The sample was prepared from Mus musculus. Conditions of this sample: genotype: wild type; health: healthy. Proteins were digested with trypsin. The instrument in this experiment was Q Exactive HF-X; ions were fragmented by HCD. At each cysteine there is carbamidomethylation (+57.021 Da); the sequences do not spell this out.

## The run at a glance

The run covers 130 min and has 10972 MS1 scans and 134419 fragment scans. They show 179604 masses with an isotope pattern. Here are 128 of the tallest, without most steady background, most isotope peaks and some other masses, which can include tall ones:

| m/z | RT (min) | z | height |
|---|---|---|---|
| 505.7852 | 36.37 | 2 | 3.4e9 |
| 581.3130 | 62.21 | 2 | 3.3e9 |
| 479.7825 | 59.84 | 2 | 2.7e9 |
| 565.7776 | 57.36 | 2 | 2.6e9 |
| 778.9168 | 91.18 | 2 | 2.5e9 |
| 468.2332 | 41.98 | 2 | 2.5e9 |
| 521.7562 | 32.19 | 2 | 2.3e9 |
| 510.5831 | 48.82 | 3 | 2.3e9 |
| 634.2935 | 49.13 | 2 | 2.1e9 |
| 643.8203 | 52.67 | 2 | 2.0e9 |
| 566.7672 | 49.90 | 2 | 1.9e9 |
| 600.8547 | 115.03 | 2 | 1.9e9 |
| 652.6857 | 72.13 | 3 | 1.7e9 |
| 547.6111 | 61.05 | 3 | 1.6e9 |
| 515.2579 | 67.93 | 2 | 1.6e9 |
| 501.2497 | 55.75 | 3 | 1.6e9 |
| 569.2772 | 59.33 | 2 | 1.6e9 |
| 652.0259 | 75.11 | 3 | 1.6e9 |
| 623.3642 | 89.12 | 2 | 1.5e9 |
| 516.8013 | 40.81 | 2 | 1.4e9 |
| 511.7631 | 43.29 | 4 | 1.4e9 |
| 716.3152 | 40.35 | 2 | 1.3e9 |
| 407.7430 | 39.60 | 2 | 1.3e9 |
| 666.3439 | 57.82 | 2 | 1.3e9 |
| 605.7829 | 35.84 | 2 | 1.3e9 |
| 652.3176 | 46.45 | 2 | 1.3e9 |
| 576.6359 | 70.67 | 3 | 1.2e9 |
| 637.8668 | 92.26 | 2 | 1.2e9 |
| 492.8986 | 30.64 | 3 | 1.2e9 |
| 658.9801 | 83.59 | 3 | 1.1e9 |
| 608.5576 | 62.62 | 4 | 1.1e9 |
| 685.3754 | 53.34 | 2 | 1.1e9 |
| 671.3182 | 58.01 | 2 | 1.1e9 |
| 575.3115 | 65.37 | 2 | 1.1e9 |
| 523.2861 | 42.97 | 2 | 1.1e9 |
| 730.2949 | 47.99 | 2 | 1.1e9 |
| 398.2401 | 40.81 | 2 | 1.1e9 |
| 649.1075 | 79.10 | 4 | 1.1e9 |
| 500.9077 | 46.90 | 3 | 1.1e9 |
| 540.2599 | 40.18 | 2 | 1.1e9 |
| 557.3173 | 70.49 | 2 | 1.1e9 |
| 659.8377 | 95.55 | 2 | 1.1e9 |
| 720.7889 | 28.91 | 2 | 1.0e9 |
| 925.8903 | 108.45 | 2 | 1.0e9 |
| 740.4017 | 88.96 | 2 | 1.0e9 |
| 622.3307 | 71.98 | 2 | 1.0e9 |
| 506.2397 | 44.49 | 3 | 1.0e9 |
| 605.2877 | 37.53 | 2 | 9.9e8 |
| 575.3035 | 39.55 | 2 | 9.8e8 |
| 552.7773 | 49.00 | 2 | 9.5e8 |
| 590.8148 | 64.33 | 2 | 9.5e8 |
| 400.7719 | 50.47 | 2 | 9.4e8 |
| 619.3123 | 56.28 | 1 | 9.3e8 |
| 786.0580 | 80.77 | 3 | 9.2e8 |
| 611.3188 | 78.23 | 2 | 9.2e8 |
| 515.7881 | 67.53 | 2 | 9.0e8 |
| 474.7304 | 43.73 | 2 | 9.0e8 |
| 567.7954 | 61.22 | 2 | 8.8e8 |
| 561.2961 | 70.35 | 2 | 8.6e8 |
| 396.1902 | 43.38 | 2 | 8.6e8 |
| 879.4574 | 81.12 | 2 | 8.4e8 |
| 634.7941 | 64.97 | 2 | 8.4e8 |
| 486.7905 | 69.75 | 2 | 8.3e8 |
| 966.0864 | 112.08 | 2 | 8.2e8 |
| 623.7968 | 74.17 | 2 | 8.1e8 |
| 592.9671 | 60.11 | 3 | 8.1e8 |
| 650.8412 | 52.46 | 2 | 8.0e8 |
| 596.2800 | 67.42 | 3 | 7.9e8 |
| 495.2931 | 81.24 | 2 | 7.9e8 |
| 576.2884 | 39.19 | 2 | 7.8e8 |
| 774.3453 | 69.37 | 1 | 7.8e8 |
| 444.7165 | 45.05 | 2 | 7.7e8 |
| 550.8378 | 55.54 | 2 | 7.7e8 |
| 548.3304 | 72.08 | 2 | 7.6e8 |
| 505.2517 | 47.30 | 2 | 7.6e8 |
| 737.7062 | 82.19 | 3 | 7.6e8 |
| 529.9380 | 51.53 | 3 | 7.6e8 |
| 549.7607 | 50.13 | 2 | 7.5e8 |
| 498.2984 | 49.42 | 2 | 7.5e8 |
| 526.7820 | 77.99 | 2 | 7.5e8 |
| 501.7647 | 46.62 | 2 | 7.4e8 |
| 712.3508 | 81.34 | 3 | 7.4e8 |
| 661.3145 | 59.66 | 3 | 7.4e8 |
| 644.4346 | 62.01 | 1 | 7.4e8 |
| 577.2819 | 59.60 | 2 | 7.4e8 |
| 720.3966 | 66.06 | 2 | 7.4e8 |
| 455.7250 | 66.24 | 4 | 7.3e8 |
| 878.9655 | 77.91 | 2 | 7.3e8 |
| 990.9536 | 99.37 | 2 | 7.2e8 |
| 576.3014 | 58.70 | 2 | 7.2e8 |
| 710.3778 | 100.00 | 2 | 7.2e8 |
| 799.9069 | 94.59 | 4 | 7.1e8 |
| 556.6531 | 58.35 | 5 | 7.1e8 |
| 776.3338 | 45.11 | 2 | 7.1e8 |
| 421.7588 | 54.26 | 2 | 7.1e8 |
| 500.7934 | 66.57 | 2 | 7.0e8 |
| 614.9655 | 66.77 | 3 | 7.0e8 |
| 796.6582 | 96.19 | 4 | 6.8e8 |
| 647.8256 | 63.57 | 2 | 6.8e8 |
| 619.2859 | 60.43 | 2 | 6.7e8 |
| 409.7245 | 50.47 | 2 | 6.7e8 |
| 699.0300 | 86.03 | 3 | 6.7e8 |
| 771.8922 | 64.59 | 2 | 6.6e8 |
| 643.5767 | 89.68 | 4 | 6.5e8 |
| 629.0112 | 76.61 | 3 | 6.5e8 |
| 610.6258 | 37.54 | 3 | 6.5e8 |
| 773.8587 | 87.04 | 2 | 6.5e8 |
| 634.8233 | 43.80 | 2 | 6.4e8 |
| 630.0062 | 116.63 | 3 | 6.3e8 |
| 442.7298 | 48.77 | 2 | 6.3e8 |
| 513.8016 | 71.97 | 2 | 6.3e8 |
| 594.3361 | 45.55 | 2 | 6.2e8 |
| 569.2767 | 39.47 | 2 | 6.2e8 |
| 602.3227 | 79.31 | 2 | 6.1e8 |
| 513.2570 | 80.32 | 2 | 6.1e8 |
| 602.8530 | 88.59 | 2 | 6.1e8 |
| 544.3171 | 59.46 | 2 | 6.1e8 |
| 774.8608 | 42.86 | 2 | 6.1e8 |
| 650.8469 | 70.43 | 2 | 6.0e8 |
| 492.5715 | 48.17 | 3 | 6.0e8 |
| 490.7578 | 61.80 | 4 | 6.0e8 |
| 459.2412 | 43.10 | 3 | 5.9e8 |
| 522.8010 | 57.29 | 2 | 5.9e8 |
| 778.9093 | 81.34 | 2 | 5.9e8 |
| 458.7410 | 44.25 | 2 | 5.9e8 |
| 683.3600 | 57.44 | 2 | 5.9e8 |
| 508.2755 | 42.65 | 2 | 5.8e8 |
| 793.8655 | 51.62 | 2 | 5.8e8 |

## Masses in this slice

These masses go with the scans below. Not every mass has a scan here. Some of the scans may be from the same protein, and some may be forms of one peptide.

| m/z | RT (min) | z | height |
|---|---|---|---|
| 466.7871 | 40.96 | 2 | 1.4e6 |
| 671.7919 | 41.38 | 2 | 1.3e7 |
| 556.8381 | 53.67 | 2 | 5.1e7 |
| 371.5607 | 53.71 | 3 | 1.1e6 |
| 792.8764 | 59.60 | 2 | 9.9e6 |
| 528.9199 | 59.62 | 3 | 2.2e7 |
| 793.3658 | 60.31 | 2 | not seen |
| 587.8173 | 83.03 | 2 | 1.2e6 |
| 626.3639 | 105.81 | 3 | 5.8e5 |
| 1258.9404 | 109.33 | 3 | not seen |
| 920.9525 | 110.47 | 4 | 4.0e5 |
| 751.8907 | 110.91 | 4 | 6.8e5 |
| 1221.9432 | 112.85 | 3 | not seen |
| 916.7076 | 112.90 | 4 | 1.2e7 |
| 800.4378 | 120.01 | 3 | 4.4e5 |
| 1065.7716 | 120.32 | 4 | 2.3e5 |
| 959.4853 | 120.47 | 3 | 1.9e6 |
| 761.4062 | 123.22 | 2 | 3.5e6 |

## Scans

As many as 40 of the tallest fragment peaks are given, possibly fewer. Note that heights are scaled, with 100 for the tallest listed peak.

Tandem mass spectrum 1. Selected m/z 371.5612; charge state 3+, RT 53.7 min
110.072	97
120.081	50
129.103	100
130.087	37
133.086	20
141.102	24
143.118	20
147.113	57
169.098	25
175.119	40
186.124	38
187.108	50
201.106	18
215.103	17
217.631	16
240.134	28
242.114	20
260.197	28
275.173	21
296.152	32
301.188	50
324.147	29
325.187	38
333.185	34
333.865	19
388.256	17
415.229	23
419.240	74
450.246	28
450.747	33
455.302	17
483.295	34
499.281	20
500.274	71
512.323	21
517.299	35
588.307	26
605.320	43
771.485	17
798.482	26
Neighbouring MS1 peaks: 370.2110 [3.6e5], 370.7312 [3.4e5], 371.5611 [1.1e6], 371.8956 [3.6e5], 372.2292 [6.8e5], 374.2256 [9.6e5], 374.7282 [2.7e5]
Peptide: KIPSGLQELK (0.90)
Marked peaks: y1-H2O at 129.103, y1-NH3 at 130.087, y1 at 147.113, int PSG at 242.114, y2 at 260.197, b5 at 483.295, y4-H2O at 499.281, y4-NH3 at 500.274, y4 at 517.299

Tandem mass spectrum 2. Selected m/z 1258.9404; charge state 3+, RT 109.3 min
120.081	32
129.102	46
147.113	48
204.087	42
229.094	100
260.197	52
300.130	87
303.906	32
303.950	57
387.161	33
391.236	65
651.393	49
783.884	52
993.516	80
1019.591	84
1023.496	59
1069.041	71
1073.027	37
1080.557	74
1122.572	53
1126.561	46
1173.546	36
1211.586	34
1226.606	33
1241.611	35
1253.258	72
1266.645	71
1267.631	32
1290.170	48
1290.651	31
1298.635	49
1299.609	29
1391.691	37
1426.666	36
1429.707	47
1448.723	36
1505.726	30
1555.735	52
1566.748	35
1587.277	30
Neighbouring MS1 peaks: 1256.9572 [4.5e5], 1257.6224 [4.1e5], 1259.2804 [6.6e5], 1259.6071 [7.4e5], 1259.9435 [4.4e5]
Peptide: NNASTDYDLSDKSINPLGGFVHYGEVTNDFIMLK (0.90)
Marked peaks: imm(F) at 120.081, y1-H2O at 129.102, y1 at 147.113, b2 at 229.094, y2 at 260.197, b3 at 300.130, b4 at 387.161, y3 at 391.236, y5 at 651.393, y13 2+ at 783.884, y19 2+ at 1069.041, y9 at 1080.557, b22 2+ at 1173.546, p-NH3 3+ at 1253.258, y11 at 1266.645, y23 2+ at 1290.170, y12 at 1429.707, y13 at 1566.748

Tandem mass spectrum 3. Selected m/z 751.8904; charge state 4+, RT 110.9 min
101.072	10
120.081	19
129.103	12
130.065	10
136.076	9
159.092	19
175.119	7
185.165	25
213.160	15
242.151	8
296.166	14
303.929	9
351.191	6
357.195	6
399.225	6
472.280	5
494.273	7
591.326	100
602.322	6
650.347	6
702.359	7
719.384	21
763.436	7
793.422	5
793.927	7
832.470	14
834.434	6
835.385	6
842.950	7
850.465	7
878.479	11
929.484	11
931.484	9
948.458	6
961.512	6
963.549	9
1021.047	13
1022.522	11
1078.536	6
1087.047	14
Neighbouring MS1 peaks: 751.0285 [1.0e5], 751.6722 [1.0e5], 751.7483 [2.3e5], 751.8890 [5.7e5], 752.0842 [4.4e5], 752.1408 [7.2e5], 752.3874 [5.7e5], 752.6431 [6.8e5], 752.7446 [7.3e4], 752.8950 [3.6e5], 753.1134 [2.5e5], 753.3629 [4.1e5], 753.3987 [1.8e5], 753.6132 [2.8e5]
Peptide: KSLYSAISLFNNPMKYWEIQPATFR (0.90)
Marked peaks: imm(Q) at 101.072, imm(F) at 120.081, imm(Y) at 136.076, imm(W) at 159.092, y1 at 175.119, int IQ at 242.151, y5 2+ at 296.166, y6-H2O 2+ at 351.191, int PMK at 357.195, y4 at 494.273, y5 at 591.326, b6 at 650.347, y6-NH3 at 702.359, y6 at 719.384, b7 at 763.436, y7 at 832.470, int PMKYWE at 835.385, b8 at 850.465, b16 2+ at 929.484, y8 at 961.512, b9 at 963.549, b17 2+ at 1022.522, b18-NH3 2+ at 1078.536, b18 2+ at 1087.047
Apparently also in the isolation window: VLADVAVIFSGLHPTNFPVEK, 3+, precursor 751.75. Ions: b2 at 213.160, b4 at 399.225, y4 at 472.280, y7 at 834.434, y8 at 931.484

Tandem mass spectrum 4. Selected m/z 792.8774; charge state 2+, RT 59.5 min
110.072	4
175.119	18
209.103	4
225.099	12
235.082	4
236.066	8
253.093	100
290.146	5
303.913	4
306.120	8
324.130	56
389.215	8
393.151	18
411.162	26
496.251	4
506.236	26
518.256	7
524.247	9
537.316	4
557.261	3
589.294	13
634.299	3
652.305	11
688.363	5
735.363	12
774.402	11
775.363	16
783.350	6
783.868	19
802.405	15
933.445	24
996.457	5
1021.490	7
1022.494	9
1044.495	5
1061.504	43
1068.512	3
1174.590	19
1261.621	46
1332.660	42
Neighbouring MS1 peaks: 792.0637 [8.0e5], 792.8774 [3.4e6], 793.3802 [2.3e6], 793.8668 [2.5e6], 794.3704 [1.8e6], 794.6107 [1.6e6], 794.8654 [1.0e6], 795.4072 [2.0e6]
Peptide: DHASIQMNVAEVDR (0.99)
Marked peaks: imm(H) at 110.072, y1 at 175.119, int HA at 209.103, a2 at 225.099, b2-H2O at 235.082, b2 at 253.093, y2 at 290.146, b3-H2O at 306.120, b3 at 324.130, y3 at 389.215, b4-H2O at 393.151, b4 at 411.162, a5 at 496.251, b5-H2O at 506.236, y4 at 518.256, b5 at 524.247, y5 at 589.294, b6-H2O at 634.299, b6 at 652.305, y6 at 688.363, y13 2+ at 735.363, b7 at 783.350, p-H2O 2+ at 783.868, y7 at 802.405, y8 at 933.445, b9 at 996.457, y9 at 1061.504, y10 at 1174.590, y11 at 1261.621, y12 at 1332.660

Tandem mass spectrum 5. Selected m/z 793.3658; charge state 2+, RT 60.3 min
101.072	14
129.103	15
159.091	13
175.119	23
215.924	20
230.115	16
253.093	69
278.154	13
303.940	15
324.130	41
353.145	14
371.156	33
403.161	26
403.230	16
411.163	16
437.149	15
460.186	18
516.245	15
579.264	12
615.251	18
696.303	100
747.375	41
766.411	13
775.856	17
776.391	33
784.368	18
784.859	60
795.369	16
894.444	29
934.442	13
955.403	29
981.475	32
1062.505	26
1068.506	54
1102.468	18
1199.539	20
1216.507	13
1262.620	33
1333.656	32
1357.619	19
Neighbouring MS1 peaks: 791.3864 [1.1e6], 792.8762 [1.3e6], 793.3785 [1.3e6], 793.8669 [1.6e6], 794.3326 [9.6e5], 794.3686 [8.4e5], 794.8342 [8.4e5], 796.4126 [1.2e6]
Against scan 4, the neutral mass is about 0.98 Da heavier. The peaks in common include that scan's b2, b3, b4 and y1. Shifted by that mass: scan 4's y8 to 934.442, y9 to 1062.505, y11 to 1262.620, y12 to 1333.656.
Peptide: DHASIQMN(deam)VAEVDR (0.55)
Marked peaks: imm(Q) at 101.072, y1 at 175.119, b2 at 253.093, b3 at 324.130, b4 at 411.163, p-H2O 2+ at 784.368, p-NH3 2+ at 784.859, y8 at 934.442, y9 at 1062.505, b10 at 1068.506, y11 at 1262.620, y12 at 1333.656

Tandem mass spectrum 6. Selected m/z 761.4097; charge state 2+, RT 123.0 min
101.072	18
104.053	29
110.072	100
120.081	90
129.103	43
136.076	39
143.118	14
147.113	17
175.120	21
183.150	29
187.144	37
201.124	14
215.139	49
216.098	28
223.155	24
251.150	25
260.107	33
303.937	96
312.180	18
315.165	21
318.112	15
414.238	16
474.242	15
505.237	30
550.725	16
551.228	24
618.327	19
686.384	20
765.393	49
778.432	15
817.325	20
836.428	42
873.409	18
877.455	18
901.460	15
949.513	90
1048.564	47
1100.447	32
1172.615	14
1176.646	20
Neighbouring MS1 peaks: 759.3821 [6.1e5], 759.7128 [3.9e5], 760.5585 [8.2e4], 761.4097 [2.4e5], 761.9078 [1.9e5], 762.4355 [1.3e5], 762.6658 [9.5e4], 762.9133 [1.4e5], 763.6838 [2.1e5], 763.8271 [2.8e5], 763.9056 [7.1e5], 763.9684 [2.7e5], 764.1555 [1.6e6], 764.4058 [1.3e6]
Peptide: TLMQVLAFLSQDR (0.99)
Marked peaks: imm(Q) at 101.072, imm(M) at 104.053, imm(F) at 120.081, y1 at 175.120, a2 at 187.144, int LS at 201.124, b2 at 215.139, int SQ at 216.098, int MQ at 260.107, b4 at 474.242, y4 at 505.237, y5 at 618.327, b6 at 686.384, y6 at 765.393, y7 at 836.428, y8 at 949.513, y9 at 1048.564, y10 at 1176.646

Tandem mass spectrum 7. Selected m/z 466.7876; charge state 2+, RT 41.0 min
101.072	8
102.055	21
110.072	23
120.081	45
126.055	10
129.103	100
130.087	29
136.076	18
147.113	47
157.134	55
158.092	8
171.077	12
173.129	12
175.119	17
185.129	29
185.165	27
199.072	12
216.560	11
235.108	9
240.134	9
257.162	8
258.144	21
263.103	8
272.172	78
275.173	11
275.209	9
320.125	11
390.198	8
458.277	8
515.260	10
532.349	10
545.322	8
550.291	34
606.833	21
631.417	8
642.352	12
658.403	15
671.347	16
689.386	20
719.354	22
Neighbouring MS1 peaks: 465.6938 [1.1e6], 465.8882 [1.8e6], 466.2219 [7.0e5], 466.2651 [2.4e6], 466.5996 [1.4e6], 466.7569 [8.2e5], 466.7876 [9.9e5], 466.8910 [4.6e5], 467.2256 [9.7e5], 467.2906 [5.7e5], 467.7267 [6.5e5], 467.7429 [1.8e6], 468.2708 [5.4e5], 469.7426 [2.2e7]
Peptide: LRQFLQK (0.65)
Marked peaks: imm(Q) at 101.072, imm(F) at 120.081, y1-H2O at 129.103, y1-NH3 at 130.087, y1 at 147.113, y2-H2O at 257.162, y2-NH3 at 258.144, y2 at 275.173, p-NH3 2+ at 458.277, b4 at 545.322, b5 at 658.403

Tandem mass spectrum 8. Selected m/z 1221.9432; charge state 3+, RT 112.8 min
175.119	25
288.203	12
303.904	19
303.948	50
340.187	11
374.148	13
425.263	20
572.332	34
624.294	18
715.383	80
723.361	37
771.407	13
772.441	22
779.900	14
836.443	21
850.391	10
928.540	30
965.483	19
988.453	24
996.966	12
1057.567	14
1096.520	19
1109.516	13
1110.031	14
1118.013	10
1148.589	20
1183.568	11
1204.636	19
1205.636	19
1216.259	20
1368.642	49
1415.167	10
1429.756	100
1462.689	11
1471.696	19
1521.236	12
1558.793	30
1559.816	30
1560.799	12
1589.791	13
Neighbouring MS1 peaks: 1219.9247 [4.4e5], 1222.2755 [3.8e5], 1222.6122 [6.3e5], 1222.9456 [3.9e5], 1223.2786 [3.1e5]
Peptide: GMNALHVLEMSANPLENNGIEPGAFEGVTVFHIR (0.99)
Marked peaks: y1 at 175.119, y2 at 288.203, int PLE at 340.187, b4 at 374.148, y3 at 425.263, y4 at 572.332, b6 at 624.294, y13 2+ at 715.383, b7 at 723.361, y6 at 772.441, y14 2+ at 779.900, b8 at 836.443, y8 at 928.540, b9 at 965.483, b19-NH3 2+ at 988.453, b19 2+ at 996.966, y9 at 1057.567, b10 at 1096.520, b21-NH3 2+ at 1109.516, b21 2+ at 1118.013, y21 2+ at 1148.589, b11 at 1183.568, y10 at 1204.636, y10 iso1 at 1205.636, p-NH3 3+ at 1216.259, b13 at 1368.642, y13 at 1429.756, y27-NH3 2+ at 1462.689, y14 at 1558.793

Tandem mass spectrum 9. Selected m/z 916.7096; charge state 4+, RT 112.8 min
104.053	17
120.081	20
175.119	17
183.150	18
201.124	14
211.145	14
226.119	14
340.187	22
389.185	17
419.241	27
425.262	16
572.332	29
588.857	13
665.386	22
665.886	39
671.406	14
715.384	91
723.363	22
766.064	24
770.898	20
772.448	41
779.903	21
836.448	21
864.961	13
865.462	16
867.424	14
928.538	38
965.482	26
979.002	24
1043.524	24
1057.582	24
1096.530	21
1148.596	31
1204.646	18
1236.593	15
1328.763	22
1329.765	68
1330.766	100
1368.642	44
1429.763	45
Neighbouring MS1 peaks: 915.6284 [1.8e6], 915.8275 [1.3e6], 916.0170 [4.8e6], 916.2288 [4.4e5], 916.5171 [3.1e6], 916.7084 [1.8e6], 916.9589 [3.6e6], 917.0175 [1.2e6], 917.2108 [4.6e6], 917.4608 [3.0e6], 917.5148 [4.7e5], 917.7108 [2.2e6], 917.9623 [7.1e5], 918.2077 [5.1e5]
Same neutral mass as scan 8, at another charge and at about the same time. Shared peaks include that scan's y6, y8, y9, y10, y13, y13 2+, y14 2+ and y21 2+.
Peptide: GMNALHVLEMSANPLENNGIEPGAFEGVTVFHIR (0.99)
Marked peaks: imm(M) at 104.053, imm(F) at 120.081, y1 at 175.119, int PL-CO at 183.150, int VT at 201.124, int PL at 211.145, int PGA at 226.119, int PLE at 340.187, y3 at 425.262, y4 at 572.332, y5 at 671.406, y13 2+ at 715.384, b7 at 723.363, y21 3+ at 766.064, y14-H2O 2+ at 770.898, y6 at 772.448, y14 2+ at 779.903, b8 at 836.448, y16 2+ at 864.961, y16 2+ iso1 at 865.462, y8 at 928.538, b9 at 965.482, y18 2+ at 979.002, y19 2+ at 1043.524, y9 at 1057.582, b10 at 1096.530, y21 2+ at 1148.596, y10 at 1204.646, b12-H2O at 1236.593, b13 at 1368.642, y13 at 1429.763

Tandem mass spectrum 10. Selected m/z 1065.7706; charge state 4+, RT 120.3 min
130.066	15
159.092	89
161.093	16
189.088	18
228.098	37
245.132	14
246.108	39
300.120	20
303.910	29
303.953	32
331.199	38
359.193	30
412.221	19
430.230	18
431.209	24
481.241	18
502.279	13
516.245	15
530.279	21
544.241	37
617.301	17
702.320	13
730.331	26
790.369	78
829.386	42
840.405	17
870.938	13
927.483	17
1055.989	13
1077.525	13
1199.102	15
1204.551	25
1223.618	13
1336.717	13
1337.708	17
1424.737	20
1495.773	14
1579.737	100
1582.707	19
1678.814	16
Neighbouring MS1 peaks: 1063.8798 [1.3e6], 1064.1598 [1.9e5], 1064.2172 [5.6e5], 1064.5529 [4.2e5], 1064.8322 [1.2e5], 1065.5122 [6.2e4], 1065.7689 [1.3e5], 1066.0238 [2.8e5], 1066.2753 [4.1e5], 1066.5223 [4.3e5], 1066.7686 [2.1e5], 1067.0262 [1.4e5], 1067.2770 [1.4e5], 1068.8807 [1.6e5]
Peptide: TSGLASPQLVFSHWEVIPSDPFWVPTTEEEYLHFGEK (0.60)
Marked peaks: y2-NH3 2+ at 130.066, imm(W) at 159.092, a2 at 161.093, b2 at 189.088, b3-H2O at 228.098, b3 at 246.108, int PSD at 300.120, a4 at 331.199, b4 at 359.193, b5-H2O at 412.221, b5 at 430.230, int PFW at 431.209, int PFWV at 530.279, int PSDPF at 544.241, y5 at 617.301, y13 2+ at 790.369, y20 2+ at 1204.551, y13 at 1579.737, y14 at 1678.814

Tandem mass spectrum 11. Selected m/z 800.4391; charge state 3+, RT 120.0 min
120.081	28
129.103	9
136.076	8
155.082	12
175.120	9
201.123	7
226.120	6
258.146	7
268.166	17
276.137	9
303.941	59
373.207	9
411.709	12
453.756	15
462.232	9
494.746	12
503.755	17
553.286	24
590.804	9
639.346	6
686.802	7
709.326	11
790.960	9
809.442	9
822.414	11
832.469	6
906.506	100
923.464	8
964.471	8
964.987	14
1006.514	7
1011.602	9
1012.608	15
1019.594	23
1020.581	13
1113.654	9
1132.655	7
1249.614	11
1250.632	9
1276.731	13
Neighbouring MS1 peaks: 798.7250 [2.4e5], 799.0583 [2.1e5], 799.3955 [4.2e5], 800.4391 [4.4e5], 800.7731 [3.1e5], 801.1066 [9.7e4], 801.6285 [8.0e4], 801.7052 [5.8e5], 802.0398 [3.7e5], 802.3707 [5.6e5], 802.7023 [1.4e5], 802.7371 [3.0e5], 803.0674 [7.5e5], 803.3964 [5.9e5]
Peptide: HNTDAGLLTTVGSLLPGITYSLR (0.99)
Marked peaks: imm(Y) at 136.076, int PG at 155.082, y1 at 175.120, int TV at 201.123, int TVG at 258.146, int LPG at 268.166, b8 2+ at 411.709, y8 2+ at 453.756, b9 2+ at 462.232, b10-H2O 2+ at 503.755, b11-H2O 2+ at 553.286, b12 2+ at 590.804, y5 at 639.346, b7 at 709.326, y7 at 809.442, b8 at 822.414, y8 at 906.506, b9 at 923.464, y9 at 1019.594, b13-H2O at 1249.614, y12 at 1276.731

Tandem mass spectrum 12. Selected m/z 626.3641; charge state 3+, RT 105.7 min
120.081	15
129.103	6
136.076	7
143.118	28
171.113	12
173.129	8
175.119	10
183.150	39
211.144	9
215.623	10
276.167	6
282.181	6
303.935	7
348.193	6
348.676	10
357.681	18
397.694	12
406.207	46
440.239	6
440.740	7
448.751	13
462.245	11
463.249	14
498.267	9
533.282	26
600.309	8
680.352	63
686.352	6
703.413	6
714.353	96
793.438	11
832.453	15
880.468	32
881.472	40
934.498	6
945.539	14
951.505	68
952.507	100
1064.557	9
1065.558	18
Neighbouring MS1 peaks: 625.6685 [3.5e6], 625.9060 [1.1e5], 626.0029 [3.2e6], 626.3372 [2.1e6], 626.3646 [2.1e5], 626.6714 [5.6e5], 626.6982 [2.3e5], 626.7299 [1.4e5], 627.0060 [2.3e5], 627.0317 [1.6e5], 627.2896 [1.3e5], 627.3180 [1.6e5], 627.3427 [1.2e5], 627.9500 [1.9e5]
Peptide: GLTSLYALILNN(deam)NKLTK (0.25) / GLTSLYALILNNN(deam)KLTK (0.25) / GLTSLYALILN(deam)NNKLTK (0.20)
Marked peaks for the first candidate: y1-H2O at 129.103, imm(Y) at 136.076, a2 at 143.118, b2 at 171.113, y12 2+ at 703.413, y7 at 832.453, y8 at 945.539

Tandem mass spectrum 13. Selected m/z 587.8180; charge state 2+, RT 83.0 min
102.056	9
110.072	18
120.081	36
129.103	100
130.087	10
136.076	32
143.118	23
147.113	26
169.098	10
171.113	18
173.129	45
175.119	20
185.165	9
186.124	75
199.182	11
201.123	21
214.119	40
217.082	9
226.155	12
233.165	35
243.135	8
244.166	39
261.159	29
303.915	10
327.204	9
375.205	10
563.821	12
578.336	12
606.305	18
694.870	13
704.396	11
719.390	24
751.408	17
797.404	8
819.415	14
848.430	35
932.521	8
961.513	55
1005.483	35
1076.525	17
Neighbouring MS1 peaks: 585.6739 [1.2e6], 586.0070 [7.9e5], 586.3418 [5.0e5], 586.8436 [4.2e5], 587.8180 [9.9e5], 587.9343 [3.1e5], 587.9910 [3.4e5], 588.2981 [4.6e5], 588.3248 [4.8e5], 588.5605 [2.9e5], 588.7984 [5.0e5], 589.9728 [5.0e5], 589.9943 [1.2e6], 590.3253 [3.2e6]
Peptide: NVLELSNVMR (0.99)
Marked peaks: imm(E) at 102.056, y1 at 175.119, a2 at 186.124, b2 at 214.119, b3 at 327.204, y5 at 606.305, y6 at 719.390, y7 at 848.430, y8 at 961.513
Apparently also in the isolation window: VAGEDMLVWR, 2+, precursor 588.30. Ions: b2 at 171.113, y5 at 704.396, y6 at 819.415, y8 at 1005.483, y9 at 1076.525

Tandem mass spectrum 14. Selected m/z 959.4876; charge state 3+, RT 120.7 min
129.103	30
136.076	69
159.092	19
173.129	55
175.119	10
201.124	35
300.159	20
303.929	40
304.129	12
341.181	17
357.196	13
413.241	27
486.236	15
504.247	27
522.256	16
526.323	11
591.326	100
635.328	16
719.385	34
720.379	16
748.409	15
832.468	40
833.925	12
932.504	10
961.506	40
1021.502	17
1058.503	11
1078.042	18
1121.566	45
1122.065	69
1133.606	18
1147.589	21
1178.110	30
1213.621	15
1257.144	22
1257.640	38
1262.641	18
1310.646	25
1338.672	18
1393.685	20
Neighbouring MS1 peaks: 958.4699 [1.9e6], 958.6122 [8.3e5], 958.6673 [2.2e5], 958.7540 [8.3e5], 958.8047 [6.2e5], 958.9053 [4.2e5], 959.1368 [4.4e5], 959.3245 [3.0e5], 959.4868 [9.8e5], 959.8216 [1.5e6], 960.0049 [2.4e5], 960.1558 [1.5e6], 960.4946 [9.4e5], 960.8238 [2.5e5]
Compared with scan 3, this peptide measures about 128.09 Da lighter. Shared peaks include scan 3's y1, y5, y6, y7 and y8. Shifted by that mass: that scan's b6 to 522.256 (b5 here).
Peptide: SLYSAISLFNNPMKYWEIQPATFR (0.99)
Marked peaks: imm(Y) at 136.076, imm(W) at 159.092, a2 at 173.129, y1 at 175.119, b2 at 201.124, int PMK at 357.196, b5-H2O at 504.247, b5 at 522.256, y5 at 591.326, y6 at 719.385, y7 at 832.468, y13 2+ at 833.925, y8 at 961.506, y16 2+ at 1021.502, y17 2+ at 1078.042, y18 2+ at 1121.566, y18 2+ iso1 at 1122.065, y9 at 1147.589, y19 2+ at 1178.110, y20 2+ at 1213.621, y21 2+ at 1257.144, y21 2+ iso1 at 1257.640, y10 at 1310.646, y22 2+ at 1338.672
Apparently also in the isolation window: ALDLLMESNAIIQSMAAK, 2+, precursor 960.00. Ions: b4 at 413.241, b5 at 526.323, y11 at 1133.606, y12 at 1262.641, y13 at 1393.685

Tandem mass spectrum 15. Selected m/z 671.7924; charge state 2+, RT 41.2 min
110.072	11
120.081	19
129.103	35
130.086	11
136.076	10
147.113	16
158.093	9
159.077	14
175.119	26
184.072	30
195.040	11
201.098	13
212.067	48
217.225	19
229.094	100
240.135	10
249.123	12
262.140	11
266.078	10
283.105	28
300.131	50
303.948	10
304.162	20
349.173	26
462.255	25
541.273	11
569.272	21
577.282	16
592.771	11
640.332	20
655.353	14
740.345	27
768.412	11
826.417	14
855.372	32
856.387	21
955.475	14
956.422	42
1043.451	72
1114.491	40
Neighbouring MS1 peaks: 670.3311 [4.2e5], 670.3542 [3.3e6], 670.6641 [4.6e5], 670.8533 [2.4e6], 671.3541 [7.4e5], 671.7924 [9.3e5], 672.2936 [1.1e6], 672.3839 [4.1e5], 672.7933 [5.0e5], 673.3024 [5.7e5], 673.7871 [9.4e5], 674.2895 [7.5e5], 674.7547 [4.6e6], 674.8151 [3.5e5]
Compared with scan 2, the neutral mass is about 2432.23 Da lighter. The peaks in common include that scan's b2, b3 and y1.
Peptide: NNASTDYDLSDK (0.99)
Marked peaks: y1-H2O at 129.103, y1-NH3 at 130.086, imm(Y) at 136.076, y1 at 147.113, int AS at 159.077, a2 at 201.098, b2-NH3 at 212.067, b2 at 229.094, y2 at 262.140, b3-NH3 at 283.105, b3 at 300.131, y3 at 349.173, y4 at 462.255, y5 at 577.282, y6 at 740.345, y7 at 855.372, y8 at 956.422, y9 at 1043.451, y10 at 1114.491

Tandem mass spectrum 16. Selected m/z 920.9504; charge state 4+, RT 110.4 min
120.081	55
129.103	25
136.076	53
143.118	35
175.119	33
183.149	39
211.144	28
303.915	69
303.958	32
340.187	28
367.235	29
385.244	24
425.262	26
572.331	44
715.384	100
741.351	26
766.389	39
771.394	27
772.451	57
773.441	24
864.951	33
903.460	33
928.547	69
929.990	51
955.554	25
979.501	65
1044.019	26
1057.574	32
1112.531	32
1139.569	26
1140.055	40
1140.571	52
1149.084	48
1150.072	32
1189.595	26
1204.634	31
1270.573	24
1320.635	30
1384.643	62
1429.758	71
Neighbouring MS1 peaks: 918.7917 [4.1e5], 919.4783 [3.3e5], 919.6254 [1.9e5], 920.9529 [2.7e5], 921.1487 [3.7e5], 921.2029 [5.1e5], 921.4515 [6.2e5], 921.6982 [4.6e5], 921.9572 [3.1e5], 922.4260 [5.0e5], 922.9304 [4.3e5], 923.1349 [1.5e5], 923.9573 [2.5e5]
Against scan 9, the neutral mass is about 16.96 Da heavier. Shared peaks include that scan's y4, y6, y8, y9, y10, y13, y13 2+ and y16 2+.
Peptide: GMNALHVLEM(ox)SANPLENN(deam)GIEPGAFEGVTVFHIR (0.70) / GMNALHVLEM(ox)SANPLEN(deam)NGIEPGAFEGVTVFHIR (0.10) / GM(ox)NALHVLEMSANPLEN(deam)NGIEPGAFEGVTVFHIR (0.10)
Marked peaks for the first candidate: imm(F) at 120.081, y1 at 175.119, int PL-CO at 183.149, int PL at 211.144, int PLE at 340.187, y3 at 425.262, y4 at 572.331, y13 2+ at 715.384, b14 2+ at 741.351, y21 3+ at 766.389, y14-NH3 2+ at 771.394, y6 at 772.451, y16 2+ at 864.951, y8 at 928.547, y18 2+ at 979.501, y19 2+ at 1044.019, y9 at 1057.574, b10 at 1112.531, y21-H2O 2+ at 1140.055, y21-NH3 2+ at 1140.571, y21 2+ at 1149.084, y10 at 1204.634, b12 at 1270.573, b13-CH4SO at 1320.635, b13 at 1384.643, y13 at 1429.758

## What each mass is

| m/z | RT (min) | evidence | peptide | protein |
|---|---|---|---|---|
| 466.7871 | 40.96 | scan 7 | LRQFLQK (uncertain) | - |
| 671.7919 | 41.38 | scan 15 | NNASTDYDLSDK | Rpl3 |
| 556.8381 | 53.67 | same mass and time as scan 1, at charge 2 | KIPSGLQELK | Aspn |
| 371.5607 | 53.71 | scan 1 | KIPSGLQELK | Aspn |
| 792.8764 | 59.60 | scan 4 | DHASIQMNVAEVDR | Rps21 |
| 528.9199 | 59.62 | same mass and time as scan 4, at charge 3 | DHASIQMNVAEVDR | Rps21 |
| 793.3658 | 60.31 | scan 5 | DHASIQMN(deam)VAEVDR (uncertain) | Rps21, if the peptide is right |
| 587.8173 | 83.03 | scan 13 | NVLELSNVMR | Ptprf |
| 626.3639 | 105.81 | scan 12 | GLTSLYALILNN(deam)NKLTK (only a guess) | Aspn, if the peptide is right |
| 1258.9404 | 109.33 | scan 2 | NNASTDYDLSDKSINPLGGFVHYGEVTNDFIMLK | Rpl3 |
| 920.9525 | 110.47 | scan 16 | GMNALHVLEM(ox)SANPLENN(deam)GIEPGAFEGVTVFHIR (site uncertain) | Aspn |
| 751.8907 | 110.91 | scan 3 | KSLYSAISLFNNPMKYWEIQPATFR | Aspn |
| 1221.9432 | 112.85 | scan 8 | GMNALHVLEMSANPLENNGIEPGAFEGVTVFHIR | Aspn |
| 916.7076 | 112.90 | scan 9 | GMNALHVLEMSANPLENNGIEPGAFEGVTVFHIR | Aspn |
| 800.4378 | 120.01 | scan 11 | HNTDAGLLTTVGSLLPGITYSLR | Ptprf |
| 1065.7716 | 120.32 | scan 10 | TSGLASPQLVFSHWEVIPSDPFWVPTTEEEYLHFGEK (uncertain) | Efl1, if the peptide is right |
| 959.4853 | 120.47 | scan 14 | SLYSAISLFNNPMKYWEIQPATFR | Aspn |
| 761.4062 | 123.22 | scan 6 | TLMQVLAFLSQDR | Nif3l1 |

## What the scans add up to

- Scans 1, 3, 8, 9, 14 and 16: 4 peptides of Asporin (Aspn, Q99MQ4). These scans cover residues 186-219, 296-305 and 334-358 of its 373 residues. Scan 12 may belong here too.
- Scans 2 and 15: 2 peptides of Large ribosomal subunit protein uL3 (Rpl3, P27659). These scans cover residues 301-334 of its 403 residues.
- Scans 11 and 13: 2 peptides of Receptor-type tyrosine-protein phosphatase F (Ptprf, A2A8L5). These scans cover residues 283-292 and 465-487 of its 1898 residues.